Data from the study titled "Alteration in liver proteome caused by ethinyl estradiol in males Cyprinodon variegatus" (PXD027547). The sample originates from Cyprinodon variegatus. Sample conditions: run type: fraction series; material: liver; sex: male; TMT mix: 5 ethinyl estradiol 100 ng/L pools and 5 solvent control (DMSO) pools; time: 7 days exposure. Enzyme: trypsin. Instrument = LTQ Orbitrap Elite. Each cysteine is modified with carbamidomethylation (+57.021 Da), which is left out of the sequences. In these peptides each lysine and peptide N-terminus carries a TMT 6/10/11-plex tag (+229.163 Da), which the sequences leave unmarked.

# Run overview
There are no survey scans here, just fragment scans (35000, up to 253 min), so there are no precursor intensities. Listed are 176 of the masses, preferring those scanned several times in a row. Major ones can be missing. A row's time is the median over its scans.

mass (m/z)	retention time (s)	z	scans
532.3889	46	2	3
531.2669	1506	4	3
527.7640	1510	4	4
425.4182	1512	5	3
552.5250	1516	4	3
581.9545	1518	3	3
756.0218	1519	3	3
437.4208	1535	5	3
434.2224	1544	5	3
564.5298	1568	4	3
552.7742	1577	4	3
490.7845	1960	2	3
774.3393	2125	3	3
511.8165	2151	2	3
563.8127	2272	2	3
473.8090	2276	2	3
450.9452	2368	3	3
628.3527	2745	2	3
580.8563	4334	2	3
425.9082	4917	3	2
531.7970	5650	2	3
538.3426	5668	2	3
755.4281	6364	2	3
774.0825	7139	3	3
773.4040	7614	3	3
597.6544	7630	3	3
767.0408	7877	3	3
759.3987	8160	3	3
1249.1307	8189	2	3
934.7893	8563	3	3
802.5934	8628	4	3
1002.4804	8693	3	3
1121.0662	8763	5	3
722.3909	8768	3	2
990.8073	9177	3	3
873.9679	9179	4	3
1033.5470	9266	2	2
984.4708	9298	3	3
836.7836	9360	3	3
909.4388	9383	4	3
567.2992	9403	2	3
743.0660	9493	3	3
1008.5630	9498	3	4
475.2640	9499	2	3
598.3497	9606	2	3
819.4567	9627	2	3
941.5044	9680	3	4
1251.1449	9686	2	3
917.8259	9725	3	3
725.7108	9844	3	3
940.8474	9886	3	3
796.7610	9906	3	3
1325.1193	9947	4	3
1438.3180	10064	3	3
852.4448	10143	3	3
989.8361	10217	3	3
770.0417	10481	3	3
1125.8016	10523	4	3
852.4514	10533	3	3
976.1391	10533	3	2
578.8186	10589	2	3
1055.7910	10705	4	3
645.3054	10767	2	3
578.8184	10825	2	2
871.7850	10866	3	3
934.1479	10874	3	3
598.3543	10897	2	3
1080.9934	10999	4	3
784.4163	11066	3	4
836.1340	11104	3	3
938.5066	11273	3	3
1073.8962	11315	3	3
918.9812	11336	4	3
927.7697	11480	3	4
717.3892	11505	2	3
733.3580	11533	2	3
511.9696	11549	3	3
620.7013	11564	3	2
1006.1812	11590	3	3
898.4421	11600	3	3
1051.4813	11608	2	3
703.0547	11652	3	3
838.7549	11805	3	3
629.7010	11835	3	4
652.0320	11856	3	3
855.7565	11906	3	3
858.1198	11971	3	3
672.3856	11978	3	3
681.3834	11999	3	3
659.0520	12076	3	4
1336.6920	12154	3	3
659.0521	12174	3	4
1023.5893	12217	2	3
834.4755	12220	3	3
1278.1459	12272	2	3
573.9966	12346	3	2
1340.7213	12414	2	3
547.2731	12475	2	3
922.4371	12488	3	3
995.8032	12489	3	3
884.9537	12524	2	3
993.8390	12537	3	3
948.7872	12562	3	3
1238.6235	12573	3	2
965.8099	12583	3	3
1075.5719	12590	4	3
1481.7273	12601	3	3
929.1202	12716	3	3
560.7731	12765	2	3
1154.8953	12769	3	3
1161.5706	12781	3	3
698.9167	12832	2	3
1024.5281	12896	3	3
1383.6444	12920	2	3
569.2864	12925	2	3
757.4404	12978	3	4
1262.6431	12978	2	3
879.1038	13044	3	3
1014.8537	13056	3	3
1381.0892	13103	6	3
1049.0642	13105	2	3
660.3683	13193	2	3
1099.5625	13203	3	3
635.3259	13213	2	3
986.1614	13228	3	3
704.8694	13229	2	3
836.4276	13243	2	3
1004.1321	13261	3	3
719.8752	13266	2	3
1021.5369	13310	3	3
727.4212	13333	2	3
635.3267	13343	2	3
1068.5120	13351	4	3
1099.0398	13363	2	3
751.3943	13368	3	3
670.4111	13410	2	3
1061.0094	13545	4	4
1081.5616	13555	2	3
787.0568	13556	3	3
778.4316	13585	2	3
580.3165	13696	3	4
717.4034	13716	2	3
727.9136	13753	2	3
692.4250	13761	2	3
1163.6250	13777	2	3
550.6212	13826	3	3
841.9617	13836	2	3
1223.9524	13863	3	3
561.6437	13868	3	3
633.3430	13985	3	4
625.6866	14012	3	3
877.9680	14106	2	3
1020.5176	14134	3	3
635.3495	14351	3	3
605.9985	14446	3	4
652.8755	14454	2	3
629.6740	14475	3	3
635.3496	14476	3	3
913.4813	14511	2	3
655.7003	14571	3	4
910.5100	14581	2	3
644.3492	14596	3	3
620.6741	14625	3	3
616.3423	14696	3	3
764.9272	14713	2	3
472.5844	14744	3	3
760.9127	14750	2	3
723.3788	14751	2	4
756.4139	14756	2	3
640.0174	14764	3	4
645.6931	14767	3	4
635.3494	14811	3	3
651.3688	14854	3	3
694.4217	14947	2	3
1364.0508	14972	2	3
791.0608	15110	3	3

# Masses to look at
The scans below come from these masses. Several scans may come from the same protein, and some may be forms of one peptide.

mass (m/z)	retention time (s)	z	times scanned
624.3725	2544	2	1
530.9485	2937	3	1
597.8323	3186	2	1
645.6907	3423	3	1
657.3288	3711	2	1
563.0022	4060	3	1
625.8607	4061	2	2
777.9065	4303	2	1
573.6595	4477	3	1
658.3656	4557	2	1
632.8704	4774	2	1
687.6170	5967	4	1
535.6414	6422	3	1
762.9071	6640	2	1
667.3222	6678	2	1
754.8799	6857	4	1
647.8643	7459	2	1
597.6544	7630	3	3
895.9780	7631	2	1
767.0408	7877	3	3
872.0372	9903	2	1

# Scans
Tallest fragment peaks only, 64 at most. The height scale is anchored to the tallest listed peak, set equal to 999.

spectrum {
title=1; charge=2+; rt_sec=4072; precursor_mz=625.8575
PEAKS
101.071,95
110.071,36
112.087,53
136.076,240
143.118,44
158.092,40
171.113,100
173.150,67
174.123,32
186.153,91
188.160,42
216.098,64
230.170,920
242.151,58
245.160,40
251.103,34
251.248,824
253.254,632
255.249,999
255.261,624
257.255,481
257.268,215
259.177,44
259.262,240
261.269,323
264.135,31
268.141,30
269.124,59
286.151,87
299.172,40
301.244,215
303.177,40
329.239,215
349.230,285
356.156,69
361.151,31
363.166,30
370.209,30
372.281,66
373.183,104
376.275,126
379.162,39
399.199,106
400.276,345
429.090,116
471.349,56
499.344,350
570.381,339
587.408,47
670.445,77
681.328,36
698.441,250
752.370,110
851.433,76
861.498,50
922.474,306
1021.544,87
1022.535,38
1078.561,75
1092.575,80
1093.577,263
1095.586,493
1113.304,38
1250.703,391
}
Interpreted peaks: 303.177 [y2]; 681.328 [y5]; 752.370 [y6]; 851.433 [y7]; 922.474 [y8]; 329.239 [b1]; 400.276 [b2]; 499.344 [b3]; 570.381 [b4]; 698.441 [b5]; 861.498 [b6]; 158.092 [y1-17]; 286.151 [y2-17]; 373.183 [y3-17]; 301.244 [a1]; 372.281 [a2]; 471.349 [a3]; 670.445 [a5]; 1250.703 [precursor]; 242.151 [internal AVA]; 299.172 [internal VAQ]; 361.151 [internal QYS-18]; 363.166 [internal AQY]; 370.209 [internal AVAQ]; 379.162 [internal QYS]; 101.071 [imm. Q]; 112.087 [imm. R-17]; 136.076 [imm. Y]; 230.170 [cleaved tag]
Putative peptide: VAVAQYSQR, probability 99%
Protein: Collagen, type VI, alpha 1 (A0A3Q2E7W9)

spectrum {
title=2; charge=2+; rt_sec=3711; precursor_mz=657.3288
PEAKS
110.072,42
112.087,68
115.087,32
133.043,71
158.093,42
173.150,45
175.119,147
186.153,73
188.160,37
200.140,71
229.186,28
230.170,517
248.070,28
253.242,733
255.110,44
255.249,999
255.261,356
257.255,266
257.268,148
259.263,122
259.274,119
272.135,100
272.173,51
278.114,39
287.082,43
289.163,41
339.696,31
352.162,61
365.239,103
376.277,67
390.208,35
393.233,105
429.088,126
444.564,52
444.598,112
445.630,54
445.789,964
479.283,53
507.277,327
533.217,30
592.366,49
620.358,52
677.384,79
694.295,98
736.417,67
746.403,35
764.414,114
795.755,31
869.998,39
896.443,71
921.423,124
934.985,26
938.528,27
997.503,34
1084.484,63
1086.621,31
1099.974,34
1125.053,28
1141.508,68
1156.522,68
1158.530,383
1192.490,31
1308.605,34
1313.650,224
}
Interpreted peaks: 175.119 [y1]; 289.163 [y2]; 390.208 [y3]; 694.295 [y6]; 921.423 [y8]; 393.233 [b1]; 507.277 [b2]; 620.358 [b3]; 677.384 [b4]; 764.414 [b5]; 158.093 [y1-17]; 272.135 [y2-17]; 533.217 [y4-17]; 746.403 [b5-18]; 365.239 [a1]; 479.283 [a2]; 592.366 [a3]; 736.417 [a5]; 1313.650 [precursor]; 112.087 [imm. R-17]; 133.043 [imm. C(cam)]; 230.170 [cleaved tag]
Putative peptide: YNIGSCTNR, probability 99%
Protein: Intelectin 1 (A0A3Q2DX12)

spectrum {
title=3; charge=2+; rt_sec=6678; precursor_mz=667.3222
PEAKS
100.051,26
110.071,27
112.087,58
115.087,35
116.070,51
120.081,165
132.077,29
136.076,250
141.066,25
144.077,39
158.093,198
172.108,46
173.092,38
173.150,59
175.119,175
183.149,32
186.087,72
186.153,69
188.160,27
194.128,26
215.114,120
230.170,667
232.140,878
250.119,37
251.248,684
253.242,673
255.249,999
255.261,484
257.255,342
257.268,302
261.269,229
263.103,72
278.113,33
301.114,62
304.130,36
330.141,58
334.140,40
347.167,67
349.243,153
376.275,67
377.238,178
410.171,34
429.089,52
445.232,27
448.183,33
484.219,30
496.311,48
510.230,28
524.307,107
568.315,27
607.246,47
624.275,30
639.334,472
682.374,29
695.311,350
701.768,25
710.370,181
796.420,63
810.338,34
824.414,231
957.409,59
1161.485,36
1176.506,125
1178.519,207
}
Interpreted peaks: 175.119 [y1]; 232.140 [y2]; 347.167 [y3]; 510.230 [y4]; 624.275 [y5]; 695.311 [y6]; 810.338 [y7]; 957.409 [y8]; 377.238 [b1]; 524.307 [b2]; 639.334 [b3]; 710.370 [b4]; 824.414 [b5]; 158.093 [y1-17]; 215.114 [y2-17]; 330.141 [y3-17]; 607.246 [y5-17]; 304.130 [y5-17(2+)]; 349.243 [a1]; 496.311 [a2]; 682.374 [a4]; 796.420 [a5]; 301.114 [internal DAN]; 334.140 [internal FDA]; 448.183 [internal FDAN]; 112.087 [imm. R-17]; 120.081 [imm. F]; 136.076 [imm. Y]; 230.170 [cleaved tag]
Putative peptide: FFDANYDGR, probability 99%
Protein: Microtubule-associated protein RP/EB family member 1 (A0A3Q2CJX8)

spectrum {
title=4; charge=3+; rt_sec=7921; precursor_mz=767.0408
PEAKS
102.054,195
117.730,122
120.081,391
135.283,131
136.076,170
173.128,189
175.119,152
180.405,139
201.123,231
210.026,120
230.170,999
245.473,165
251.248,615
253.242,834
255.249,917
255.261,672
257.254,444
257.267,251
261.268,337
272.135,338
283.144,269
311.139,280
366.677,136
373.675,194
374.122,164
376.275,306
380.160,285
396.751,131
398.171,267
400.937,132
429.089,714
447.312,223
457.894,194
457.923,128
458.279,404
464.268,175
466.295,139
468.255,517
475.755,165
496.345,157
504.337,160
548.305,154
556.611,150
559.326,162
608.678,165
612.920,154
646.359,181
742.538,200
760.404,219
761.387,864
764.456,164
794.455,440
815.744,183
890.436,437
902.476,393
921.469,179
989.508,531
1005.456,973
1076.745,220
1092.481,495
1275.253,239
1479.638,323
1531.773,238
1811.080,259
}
Interpreted peaks: nothing assigned
Putative peptide: no confident match

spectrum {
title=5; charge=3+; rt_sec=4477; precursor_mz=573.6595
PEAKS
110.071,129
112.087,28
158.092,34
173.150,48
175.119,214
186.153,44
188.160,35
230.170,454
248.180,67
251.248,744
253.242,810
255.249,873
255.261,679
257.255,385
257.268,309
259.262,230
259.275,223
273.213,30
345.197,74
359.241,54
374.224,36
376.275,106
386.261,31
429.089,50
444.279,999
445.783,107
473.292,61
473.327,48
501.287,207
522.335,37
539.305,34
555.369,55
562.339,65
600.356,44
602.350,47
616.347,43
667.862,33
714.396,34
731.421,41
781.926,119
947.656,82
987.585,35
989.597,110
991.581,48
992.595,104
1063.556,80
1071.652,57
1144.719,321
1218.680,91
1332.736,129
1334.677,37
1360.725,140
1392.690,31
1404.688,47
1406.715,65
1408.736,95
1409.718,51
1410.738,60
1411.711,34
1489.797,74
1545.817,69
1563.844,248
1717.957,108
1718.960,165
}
Interpreted peaks: 175.119 [y1]; 359.241 [y3]; 1218.680 [y8]; 386.261 [b2]; 501.287 [b3]; 600.356 [b4]; 714.396 [b5]; 1071.652 [b6]; 616.347 [b7(2+)]; 1360.725 [b8]; 158.092 [y1-17]; 473.292 [a3]; 1332.736 [a8]; 1718.960 [precursor]; 112.087 [imm. R-17]; 230.170 [cleaved tag]
Putative peptide: GVDVNKCEIAR, probability 90%
Protein: Coronin, actin binding protein, 1B (A0A3Q2FYQ0)

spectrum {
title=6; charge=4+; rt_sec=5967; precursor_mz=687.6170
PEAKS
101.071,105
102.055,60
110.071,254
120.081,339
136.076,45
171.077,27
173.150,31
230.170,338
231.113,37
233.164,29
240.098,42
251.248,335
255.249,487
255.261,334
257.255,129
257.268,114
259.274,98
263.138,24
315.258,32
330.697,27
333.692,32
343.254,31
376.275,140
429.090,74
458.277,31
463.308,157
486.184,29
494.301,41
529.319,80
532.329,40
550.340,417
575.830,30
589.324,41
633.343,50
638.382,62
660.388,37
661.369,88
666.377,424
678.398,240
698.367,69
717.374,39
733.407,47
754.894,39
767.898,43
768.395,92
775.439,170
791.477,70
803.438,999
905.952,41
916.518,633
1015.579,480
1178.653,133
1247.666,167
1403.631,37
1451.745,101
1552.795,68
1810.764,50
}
Interpreted peaks: 376.275 [y1]; 463.308 [y2]; 550.340 [y3]; 678.398 [y4]; 791.477 [y5]; 343.254 [b1]; 529.319 [b3]; 666.377 [b4]; 333.692 [b4(2+)]; 803.438 [b5]; 916.518 [b6]; 1015.579 [b7]; 1178.653 [b8]; 633.343 [b9(2+)]; 1451.745 [b11]; 1552.795 [b12]; 532.329 [y3-18]; 660.388 [y4-18]; 661.369 [y4-17]; 330.697 [y4-18(2+)]; 589.324 [y8-18(2+)]; 1247.666 [b9-18]; 717.374 [b11-18(2+)]; 767.898 [b12-18(2+)]; 315.258 [a1]; 638.382 [a4]; 775.439 [a5]; 263.138 [internal VY]; 101.071 [imm. Q]; 102.055 [imm. E]; 110.071 [imm. H]; 120.081 [imm. F]; 136.076 [imm. Y]; 230.170 [cleaved tag]
Putative peptide: LGEHHIVYSEGTEQFIQSSK, probability 99%
Protein: trypsin (A0A3Q2D2T2)

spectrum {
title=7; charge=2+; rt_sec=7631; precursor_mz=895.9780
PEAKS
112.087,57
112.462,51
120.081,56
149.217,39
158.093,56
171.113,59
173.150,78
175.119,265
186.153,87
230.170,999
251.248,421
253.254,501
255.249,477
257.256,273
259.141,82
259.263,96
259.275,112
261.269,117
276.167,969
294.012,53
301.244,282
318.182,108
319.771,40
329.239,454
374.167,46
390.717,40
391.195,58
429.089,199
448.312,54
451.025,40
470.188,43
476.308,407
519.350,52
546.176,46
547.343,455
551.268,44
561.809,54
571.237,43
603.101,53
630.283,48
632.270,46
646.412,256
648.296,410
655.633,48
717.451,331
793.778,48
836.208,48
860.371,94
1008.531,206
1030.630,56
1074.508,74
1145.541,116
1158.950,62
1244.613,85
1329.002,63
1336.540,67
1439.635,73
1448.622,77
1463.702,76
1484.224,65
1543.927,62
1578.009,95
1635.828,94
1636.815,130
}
Interpreted peaks: 175.119 [y1]; 276.167 [y2]; 391.195 [y3]; 648.296 [y5]; 860.371 [y7]; 1074.508 [y9]; 1145.541 [y10]; 1244.613 [y11]; 329.239 [b1]; 476.308 [b2]; 547.343 [b3]; 646.412 [b4]; 717.451 [b5]; 158.093 [y1-17]; 259.141 [y2-17]; 374.167 [y3-17]; 630.283 [y5-18]; 301.244 [a1]; 448.312 [a2]; 519.350 [a3]; 171.113 [internal AV]; 318.182 [internal FAV]; 470.188 [internal PDQE]; 112.087 [imm. R-17]; 120.081 [imm. F]; 230.170 [cleaved tag]
Putative peptide: VFAVAITPDQEDTR, probability 99%
Protein: Collagen, type VI, alpha 1 (A0A3Q2E7W9)

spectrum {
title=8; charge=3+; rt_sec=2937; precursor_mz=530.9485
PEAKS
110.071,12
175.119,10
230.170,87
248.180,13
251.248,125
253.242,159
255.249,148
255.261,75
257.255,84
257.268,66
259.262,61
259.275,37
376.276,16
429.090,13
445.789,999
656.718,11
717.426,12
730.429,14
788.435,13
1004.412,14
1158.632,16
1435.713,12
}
Interpreted peaks: 175.119 [y1]; 1004.412 [y10]; 1158.632 [b8]; 230.170 [cleaved tag]
Putative peptide: KPGMGGGDEER, probability 90%
Protein: Microtubule-associated protein RP/EB family member 1 (A0A3Q2CJX8)

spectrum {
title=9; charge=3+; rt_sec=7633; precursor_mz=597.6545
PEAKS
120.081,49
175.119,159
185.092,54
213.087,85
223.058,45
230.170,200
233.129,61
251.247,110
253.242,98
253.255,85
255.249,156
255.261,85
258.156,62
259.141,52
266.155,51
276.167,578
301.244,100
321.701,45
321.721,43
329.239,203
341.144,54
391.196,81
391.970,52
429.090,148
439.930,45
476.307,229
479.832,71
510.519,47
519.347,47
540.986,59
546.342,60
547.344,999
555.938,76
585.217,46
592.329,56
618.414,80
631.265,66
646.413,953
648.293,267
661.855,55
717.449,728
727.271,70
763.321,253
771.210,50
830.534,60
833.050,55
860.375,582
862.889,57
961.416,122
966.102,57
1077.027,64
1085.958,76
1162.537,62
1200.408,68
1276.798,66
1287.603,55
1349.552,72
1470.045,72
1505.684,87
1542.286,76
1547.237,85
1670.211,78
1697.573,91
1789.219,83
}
The same neutral mass as scan 7, in a different charge state and at about the same time. The peaks in common include scan 7's b3, b4, b5, y1, y2, y3, y5 and y7.
Interpreted peaks: 175.119 [y1]; 276.167 [y2]; 391.196 [y3]; 648.293 [y5]; 763.321 [y6]; 860.375 [y7]; 961.416 [y8]; 329.239 [b1]; 476.307 [b2]; 547.344 [b3]; 646.413 [b4]; 717.449 [b5]; 830.534 [b6]; 258.156 [y2-18]; 259.141 [y2-17]; 631.265 [y5-17]; 301.244 [a1]; 519.347 [a3]; 618.414 [a4]; 185.092 [internal PD-28]; 213.087 [internal PD]; 341.144 [internal PDQ]; 585.217 [internal PDQED]; 120.081 [imm. F]; 230.170 [cleaved tag]
Putative peptide: VFAVAITPDQEDTR, probability 99%
Protein: Collagen, type VI, alpha 1 (A0A3Q2E7W9)

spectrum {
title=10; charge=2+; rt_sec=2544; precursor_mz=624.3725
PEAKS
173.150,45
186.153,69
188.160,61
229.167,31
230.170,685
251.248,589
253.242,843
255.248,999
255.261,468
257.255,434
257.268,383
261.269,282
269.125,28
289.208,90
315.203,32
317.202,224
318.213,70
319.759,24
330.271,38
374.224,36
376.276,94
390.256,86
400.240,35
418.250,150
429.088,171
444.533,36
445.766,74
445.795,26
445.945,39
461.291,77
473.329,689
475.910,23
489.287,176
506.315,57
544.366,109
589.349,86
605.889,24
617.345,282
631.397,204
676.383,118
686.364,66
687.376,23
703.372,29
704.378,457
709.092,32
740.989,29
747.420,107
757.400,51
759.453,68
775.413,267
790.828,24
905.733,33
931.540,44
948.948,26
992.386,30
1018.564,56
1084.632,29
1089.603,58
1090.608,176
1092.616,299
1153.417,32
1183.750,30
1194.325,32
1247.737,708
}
Interpreted peaks: nothing assigned
Putative peptide: no peptide assigned

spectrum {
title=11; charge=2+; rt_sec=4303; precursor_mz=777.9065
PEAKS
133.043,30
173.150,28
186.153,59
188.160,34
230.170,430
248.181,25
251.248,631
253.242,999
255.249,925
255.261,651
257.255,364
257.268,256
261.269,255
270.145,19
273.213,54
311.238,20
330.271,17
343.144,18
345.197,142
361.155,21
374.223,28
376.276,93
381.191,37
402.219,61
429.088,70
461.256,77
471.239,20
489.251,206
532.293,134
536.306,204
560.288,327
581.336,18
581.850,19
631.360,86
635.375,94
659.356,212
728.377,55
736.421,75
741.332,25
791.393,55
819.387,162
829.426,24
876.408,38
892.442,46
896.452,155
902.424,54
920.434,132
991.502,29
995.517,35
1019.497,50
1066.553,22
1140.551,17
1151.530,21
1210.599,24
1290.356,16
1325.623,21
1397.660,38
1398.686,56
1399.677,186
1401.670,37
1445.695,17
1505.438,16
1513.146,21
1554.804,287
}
Interpreted peaks: 376.276 [y1]; 536.306 [y2]; 635.375 [y3]; 736.421 [y4]; 896.452 [y5]; 995.517 [y6]; 1066.553 [y7]; 345.197 [b1]; 402.219 [b2]; 489.251 [b3]; 560.288 [b4]; 659.356 [b5]; 819.387 [b6]; 920.434 [b7]; 1019.497 [b8]; 471.239 [b3-18]; 902.424 [b7-18]; 374.223 [a2]; 461.256 [a3]; 532.293 [a4]; 631.360 [a5]; 791.393 [a6]; 892.442 [a7]; 991.502 [a8]; 1554.804 [precursor]; 343.144 [internal VCT-18]; 361.155 [internal VCT]; 133.043 [imm. C(cam)]; 230.170 [cleaved tag]
Putative peptide: DGSAVCTVCK, probability 99%
Protein: Coronin, actin binding protein, 1B (A0A3Q2FYQ0)

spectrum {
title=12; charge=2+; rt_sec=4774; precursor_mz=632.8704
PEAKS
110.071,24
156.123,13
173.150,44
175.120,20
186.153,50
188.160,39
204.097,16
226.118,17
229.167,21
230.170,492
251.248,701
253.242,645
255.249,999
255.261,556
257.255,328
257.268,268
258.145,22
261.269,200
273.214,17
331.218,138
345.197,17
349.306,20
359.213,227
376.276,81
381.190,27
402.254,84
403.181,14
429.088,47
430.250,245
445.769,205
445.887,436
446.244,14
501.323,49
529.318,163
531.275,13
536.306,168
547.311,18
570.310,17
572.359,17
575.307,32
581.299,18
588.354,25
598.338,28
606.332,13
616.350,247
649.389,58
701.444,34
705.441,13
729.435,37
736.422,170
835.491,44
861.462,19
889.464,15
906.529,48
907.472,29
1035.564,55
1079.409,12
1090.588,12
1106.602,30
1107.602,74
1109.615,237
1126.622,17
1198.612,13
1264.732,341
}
Interpreted peaks: 376.276 [y1]; 536.306 [y2]; 649.389 [y3]; 736.422 [y4]; 835.491 [y5]; 906.529 [y6]; 359.213 [b1]; 430.250 [b2]; 529.318 [b3]; 616.350 [b4]; 729.435 [b5]; 889.464 [b6]; 598.338 [b4-18]; 331.218 [a1]; 402.254 [a2]; 501.323 [a3]; 588.354 [a4]; 701.444 [a5]; 1264.732 [precursor]; 258.145 [internal AVS]; 230.170 [cleaved tag]
Putative peptide: EAVSICK, probability 99%
Protein: Protein kinase C (A0A3Q2D0P9)

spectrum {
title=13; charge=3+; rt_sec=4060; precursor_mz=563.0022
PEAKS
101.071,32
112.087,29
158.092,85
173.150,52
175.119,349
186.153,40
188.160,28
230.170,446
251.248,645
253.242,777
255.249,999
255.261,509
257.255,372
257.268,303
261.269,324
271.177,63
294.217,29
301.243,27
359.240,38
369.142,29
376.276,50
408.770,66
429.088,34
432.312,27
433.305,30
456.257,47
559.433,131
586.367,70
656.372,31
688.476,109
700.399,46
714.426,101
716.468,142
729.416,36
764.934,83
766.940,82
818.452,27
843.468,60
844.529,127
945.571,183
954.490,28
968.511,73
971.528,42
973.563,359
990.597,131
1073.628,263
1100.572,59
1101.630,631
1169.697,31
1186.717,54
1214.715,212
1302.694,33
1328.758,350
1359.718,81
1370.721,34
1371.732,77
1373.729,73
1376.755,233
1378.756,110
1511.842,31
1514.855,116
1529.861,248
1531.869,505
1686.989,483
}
Interpreted peaks: 175.119 [y1]; 359.240 [y3]; 586.367 [y5]; 714.426 [y6]; 843.468 [y7]; 971.528 [y8]; 1100.572 [y9]; 294.217 [b1(2+)]; 716.468 [b2]; 844.529 [b3]; 973.563 [b4]; 1101.630 [b5]; 1214.715 [b6]; 1328.758 [b7]; 700.399 [b8(2+)]; 158.092 [y1-17]; 271.177 [y2-17]; 456.257 [y4-17]; 656.372 [b7-17(2+)]; 559.433 [a1]; 688.476 [a2]; 945.571 [a4]; 1073.628 [a5]; 1186.717 [a6]; 1686.989 [precursor]; 101.071 [imm. Q]; 112.087 [imm. R-17]; 230.170 [cleaved tag]
Putative peptide: KEQEQLNALR, probability 99%
Protein: ATPase inhibitor, mitochondrial (A0A3Q2EIA6)

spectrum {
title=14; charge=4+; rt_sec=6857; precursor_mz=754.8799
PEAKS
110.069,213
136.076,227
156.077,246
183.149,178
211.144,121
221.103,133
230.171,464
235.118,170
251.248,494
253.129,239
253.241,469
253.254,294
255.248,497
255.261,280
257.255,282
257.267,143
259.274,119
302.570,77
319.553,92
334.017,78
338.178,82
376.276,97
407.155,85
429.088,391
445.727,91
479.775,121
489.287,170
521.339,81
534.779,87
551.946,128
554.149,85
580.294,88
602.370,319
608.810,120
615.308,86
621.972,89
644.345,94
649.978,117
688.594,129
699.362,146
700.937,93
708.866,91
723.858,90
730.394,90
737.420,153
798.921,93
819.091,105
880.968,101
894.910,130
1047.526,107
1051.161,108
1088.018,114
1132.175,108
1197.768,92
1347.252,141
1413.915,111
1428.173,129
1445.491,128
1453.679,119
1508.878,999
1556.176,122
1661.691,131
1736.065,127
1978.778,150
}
Interpreted peaks: nothing assigned
Putative peptide: unidentified

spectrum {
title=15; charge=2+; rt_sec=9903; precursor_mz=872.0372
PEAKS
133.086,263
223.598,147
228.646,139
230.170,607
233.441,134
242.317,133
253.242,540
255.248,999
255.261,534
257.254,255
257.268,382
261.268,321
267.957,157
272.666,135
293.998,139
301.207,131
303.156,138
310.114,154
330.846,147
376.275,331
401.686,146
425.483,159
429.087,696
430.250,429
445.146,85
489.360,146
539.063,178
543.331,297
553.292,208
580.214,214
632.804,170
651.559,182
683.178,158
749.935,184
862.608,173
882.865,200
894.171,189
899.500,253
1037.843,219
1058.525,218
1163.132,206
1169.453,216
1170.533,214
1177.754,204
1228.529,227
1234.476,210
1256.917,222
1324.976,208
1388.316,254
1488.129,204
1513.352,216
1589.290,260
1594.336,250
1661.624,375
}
Interpreted peaks: 376.275 [y1]; 489.360 [y2]; 301.207 [b1]; 430.250 [b2]; 543.331 [b3]; 899.500 [b6]; 230.170 [cleaved tag]
Putative peptide: AELINEIEILK, probability 70% or other, probability 30%
Protein: Microtubule-associated protein RP/EB family member 1 (A0A3Q2CJX8), if the peptide is right

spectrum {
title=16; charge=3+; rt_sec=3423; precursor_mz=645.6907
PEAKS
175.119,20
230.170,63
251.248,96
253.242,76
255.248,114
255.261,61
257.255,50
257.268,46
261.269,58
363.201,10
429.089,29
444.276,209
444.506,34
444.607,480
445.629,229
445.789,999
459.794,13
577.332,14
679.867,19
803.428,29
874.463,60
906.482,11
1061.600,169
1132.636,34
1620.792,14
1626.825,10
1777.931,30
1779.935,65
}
Interpreted peaks: 175.119 [y1]; 363.201 [y3]; 577.332 [y5]; 803.428 [y7]; 874.463 [y8]; 1061.600 [b6]; 1132.636 [b7]; 679.867 [b9(2+)]; 230.170 [cleaved tag]
Putative peptide: SKNSADAPETITSR, probability 90%
Protein: Histocompatibility (minor) 13 (A0A3Q2DX53)

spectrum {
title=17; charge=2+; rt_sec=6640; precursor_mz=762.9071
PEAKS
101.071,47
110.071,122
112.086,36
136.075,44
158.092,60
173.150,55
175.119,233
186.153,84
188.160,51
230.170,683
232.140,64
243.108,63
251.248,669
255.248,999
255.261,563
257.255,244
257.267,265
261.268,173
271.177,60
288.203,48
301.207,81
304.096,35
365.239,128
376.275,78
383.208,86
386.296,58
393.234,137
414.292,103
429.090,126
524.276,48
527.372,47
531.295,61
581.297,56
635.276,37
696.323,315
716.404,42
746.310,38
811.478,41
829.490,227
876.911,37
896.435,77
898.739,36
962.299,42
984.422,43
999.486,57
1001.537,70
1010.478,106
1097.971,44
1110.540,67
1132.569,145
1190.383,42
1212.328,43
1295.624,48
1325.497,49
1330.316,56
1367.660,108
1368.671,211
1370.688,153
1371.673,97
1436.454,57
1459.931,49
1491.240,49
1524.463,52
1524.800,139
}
Interpreted peaks: 175.119 [y1]; 288.203 [y2]; 716.404 [y7]; 829.490 [y8]; 1001.537 [y10]; 1132.569 [y11]; 393.234 [b1]; 524.276 [b2]; 581.297 [b3]; 696.323 [b4]; 896.435 [b6]; 1010.478 [b8]; 158.092 [y1-17]; 271.177 [y2-17]; 811.478 [y8-18]; 365.239 [a1]; 1524.800 [precursor]; 243.108 [internal GGQ]; 304.096 [internal MGD]; 101.071 [imm. Q]; 112.086 [imm. R-17]; 136.075 [imm. Y]; 230.170 [cleaved tag]
Putative peptide: YMGDLSGGQVLR, probability 99%
Protein: heme oxygenase (biliverdin-producing) (A0A3Q2CSN4)

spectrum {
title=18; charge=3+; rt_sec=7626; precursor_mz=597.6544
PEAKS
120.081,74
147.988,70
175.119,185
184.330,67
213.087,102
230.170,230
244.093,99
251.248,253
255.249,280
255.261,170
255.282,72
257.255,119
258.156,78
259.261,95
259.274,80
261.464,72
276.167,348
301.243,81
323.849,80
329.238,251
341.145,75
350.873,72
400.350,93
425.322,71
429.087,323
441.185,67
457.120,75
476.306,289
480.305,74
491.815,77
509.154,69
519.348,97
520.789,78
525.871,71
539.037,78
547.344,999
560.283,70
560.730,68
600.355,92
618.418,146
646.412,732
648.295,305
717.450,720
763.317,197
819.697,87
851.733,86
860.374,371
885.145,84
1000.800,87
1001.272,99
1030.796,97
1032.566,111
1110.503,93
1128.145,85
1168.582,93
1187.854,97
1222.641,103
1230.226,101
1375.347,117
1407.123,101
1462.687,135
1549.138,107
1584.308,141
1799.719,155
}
Same neutral mass as scan 7, at another charge and at about the same time. Shared peaks include scan 7's b2, b3, b4, b5, y1, y2, y5 and y7.
Interpreted peaks: 175.119 [y1]; 276.167 [y2]; 648.295 [y5]; 763.317 [y6]; 860.374 [y7]; 329.238 [b1]; 476.306 [b2]; 547.344 [b3]; 646.412 [b4]; 717.450 [b5]; 258.156 [y2-18]; 301.243 [a1]; 519.348 [a3]; 618.418 [a4]; 213.087 [internal PD]; 244.093 [internal DQ]; 341.145 [internal PDQ]; 120.081 [imm. F]; 230.170 [cleaved tag]
Putative peptide: VFAVAITPDQEDTR, probability 99%
Protein: Collagen, type VI, alpha 1 (A0A3Q2E7W9)

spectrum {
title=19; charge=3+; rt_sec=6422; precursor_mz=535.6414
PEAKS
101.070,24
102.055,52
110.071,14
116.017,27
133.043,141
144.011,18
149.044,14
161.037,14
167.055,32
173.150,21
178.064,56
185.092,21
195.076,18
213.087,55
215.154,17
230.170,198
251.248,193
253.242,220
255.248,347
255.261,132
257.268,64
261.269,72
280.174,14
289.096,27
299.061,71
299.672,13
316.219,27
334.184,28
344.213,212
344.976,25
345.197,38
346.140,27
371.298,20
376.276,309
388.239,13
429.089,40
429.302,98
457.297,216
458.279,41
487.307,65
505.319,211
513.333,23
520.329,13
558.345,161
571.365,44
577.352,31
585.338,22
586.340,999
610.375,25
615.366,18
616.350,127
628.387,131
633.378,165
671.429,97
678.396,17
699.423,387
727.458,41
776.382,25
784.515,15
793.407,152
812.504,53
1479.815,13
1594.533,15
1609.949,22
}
Interpreted peaks: 376.276 [y1]; 505.319 [y2]; 633.378 [y3]; 793.407 [y4]; 344.213 [b1]; 457.297 [b2]; 586.340 [b3]; 699.423 [b4]; 812.504 [b5]; 487.307 [y2-18]; 615.366 [y3-18]; 616.350 [y3-17]; 776.382 [y4-17]; 316.219 [a1]; 429.302 [a2]; 558.345 [a3]; 671.429 [a4]; 784.515 [a5]; 289.096 [internal CQ]; 101.070 [imm. Q]; 102.055 [imm. E]; 133.043 [imm. C(cam)]; 230.170 [cleaved tag]
Putative peptide: NIELICQEK, probability 99%
Protein: Microtubule-associated protein RP/EB family member 1 (A0A3Q2CJX8)

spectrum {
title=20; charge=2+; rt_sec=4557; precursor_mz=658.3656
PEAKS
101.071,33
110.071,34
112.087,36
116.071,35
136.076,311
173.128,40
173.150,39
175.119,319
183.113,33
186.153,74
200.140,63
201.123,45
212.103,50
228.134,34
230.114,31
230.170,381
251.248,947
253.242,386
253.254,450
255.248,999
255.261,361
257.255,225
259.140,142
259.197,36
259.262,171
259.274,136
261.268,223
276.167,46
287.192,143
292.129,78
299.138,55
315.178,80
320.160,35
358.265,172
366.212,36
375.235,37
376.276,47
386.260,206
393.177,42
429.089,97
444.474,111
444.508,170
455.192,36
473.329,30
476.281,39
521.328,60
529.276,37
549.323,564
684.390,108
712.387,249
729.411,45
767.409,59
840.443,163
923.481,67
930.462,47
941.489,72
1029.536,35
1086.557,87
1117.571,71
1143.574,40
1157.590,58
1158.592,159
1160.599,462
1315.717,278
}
Interpreted peaks: 175.119 [y1]; 276.167 [y2]; 375.235 [y3]; 476.281 [y4]; 767.409 [y6]; 930.462 [y7]; 1029.536 [y8]; 287.192 [b1]; 386.260 [b2]; 549.323 [b3]; 712.387 [b4]; 840.443 [b5]; 941.489 [b6]; 259.140 [y2-17]; 923.481 [b6-18]; 259.197 [a1]; 358.265 [a2]; 521.328 [a3]; 684.390 [a4]; 1315.717 [precursor]; 393.177 [internal YQT]; 455.192 [internal YYQ]; 101.071 [imm. Q]; 112.087 [imm. R-17]; 136.076 [imm. Y]; 230.170 [cleaved tag]
Putative peptide: GVYYQTVTR, probability 99%
Protein: Collagen, type VI, alpha 1 (A0A3Q2E7W9)

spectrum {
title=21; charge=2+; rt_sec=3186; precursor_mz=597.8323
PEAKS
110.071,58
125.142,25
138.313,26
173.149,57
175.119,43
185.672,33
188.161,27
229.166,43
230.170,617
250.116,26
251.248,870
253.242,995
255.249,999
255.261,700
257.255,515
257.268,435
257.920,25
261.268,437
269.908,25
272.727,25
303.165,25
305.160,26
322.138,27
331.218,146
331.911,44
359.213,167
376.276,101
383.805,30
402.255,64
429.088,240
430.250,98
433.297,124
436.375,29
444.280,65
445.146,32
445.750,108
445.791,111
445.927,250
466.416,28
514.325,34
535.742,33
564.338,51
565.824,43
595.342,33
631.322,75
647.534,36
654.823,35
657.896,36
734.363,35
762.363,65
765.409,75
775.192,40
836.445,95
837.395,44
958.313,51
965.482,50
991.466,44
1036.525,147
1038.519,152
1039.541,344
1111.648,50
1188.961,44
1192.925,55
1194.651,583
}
Interpreted peaks: 376.276 [y1]; 433.297 [y2]; 564.338 [y3]; 765.409 [y6]; 836.445 [y7]; 359.213 [b1]; 430.250 [b2]; 631.322 [b5]; 762.363 [b6]; 331.218 [a1]; 402.255 [a2]; 1194.651 [precursor]; 230.170 [cleaved tag]
Putative peptide: EAGGSMGK, probability 90%
Protein: ATPase inhibitor, mitochondrial (A0A3Q2EIA6)

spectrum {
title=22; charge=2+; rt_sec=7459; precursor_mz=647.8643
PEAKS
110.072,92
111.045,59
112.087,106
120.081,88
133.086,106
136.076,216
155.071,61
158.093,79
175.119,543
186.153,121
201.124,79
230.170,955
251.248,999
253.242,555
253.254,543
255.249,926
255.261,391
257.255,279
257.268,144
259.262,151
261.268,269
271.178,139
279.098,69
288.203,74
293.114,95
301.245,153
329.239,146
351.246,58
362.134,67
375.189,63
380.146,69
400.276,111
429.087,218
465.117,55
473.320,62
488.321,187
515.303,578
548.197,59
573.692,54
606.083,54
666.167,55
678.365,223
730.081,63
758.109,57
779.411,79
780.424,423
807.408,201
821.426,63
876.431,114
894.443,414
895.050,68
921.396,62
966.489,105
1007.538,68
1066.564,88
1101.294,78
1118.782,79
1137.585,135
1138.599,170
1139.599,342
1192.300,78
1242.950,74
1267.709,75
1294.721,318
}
Interpreted peaks: 175.119 [y1]; 288.203 [y2]; 488.321 [y4]; 780.424 [y6]; 966.489 [y8]; 329.239 [b1]; 400.276 [b2]; 515.303 [b3]; 678.365 [b4]; 807.408 [b5]; 894.443 [b6]; 158.093 [y1-17]; 271.178 [y2-17]; 876.431 [b6-18]; 301.245 [a1]; 779.411 [a5]; 1294.721 [precursor]; 362.134 [internal YES-18]; 380.146 [internal YES]; 112.087 [imm. R-17]; 136.076 [imm. Y]; 230.170 [cleaved tag]
Putative peptide: VADYESLLR, probability 99%
Protein: Collagen, type VI, alpha 1 (A0A3Q2E7W9)

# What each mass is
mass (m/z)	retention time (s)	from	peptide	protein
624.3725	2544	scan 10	unassigned	-
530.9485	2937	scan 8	KPGMGGGDEER	Microtubule-associated protein RP/EB family member 1 (A0A3Q2CJX8)
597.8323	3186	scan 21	EAGGSMGK	ATPase inhibitor, mitochondrial (A0A3Q2EIA6)
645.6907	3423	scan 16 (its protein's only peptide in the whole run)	SKNSADAPETITSR	Histocompatibility (minor) 13 (A0A3Q2DX53) (rests on one peptide)
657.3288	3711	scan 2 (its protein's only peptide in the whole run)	YNIGSCTNR	Intelectin 1 (A0A3Q2DX12) (rests on one peptide)
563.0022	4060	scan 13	KEQEQLNALR	ATPase inhibitor, mitochondrial (A0A3Q2EIA6)
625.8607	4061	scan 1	VAVAQYSQR	Collagen, type VI, alpha 1 (A0A3Q2E7W9)
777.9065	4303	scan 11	DGSAVCTVCK	Coronin, actin binding protein, 1B (A0A3Q2FYQ0)
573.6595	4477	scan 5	GVDVNKCEIAR	Coronin, actin binding protein, 1B (A0A3Q2FYQ0)
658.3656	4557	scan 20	GVYYQTVTR	Collagen, type VI, alpha 1 (A0A3Q2E7W9)
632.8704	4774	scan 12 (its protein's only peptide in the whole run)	EAVSICK	Protein kinase C (A0A3Q2D0P9) (rests on one peptide)
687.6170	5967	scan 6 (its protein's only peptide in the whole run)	LGEHHIVYSEGTEQFIQSSK	trypsin (A0A3Q2D2T2) (rests on one peptide)
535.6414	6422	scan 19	NIELICQEK	Microtubule-associated protein RP/EB family member 1 (A0A3Q2CJX8)
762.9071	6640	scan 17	YMGDLSGGQVLR	heme oxygenase (biliverdin-producing) (A0A3Q2CSN4)
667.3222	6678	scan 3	FFDANYDGR	Microtubule-associated protein RP/EB family member 1 (A0A3Q2CJX8)
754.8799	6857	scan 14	unassigned	-
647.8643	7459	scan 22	VADYESLLR	Collagen, type VI, alpha 1 (A0A3Q2E7W9)
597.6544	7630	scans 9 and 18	VFAVAITPDQEDTR	Collagen, type VI, alpha 1 (A0A3Q2E7W9)
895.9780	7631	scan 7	VFAVAITPDQEDTR	Collagen, type VI, alpha 1 (A0A3Q2E7W9)
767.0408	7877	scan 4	unassigned	-
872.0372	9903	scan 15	AELINEIEILK (uncertain)	Microtubule-associated protein RP/EB family member 1 (A0A3Q2CJX8), if the peptide is right

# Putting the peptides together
- Scans 1, 7, 9, 18, 20 and 22: 4 peptides of Collagen, type VI, alpha 1 (A0A3Q2E7W9). These scans cover residues 164-177, 795-803 and 922-939 of its 944 residues.
- Scans 3, 8 and 19: 3 peptides of Microtubule-associated protein RP/EB family member 1 (A0A3Q2CJX8). These scans cover residues 114-122, 175-185 and 215-223 of its 256 residues. Scan 15 may belong here too.
- Scans 5 and 11: 2 peptides of Coronin, actin binding protein, 1B (A0A3Q2FYQ0). These scans cover residues 171-180 and 310-320 of its 472 residues.
- Scans 13 and 21: 2 peptides of ATPase inhibitor, mitochondrial (A0A3Q2EIA6). These scans cover residues 44-51 and 64-73 of its 108 residues.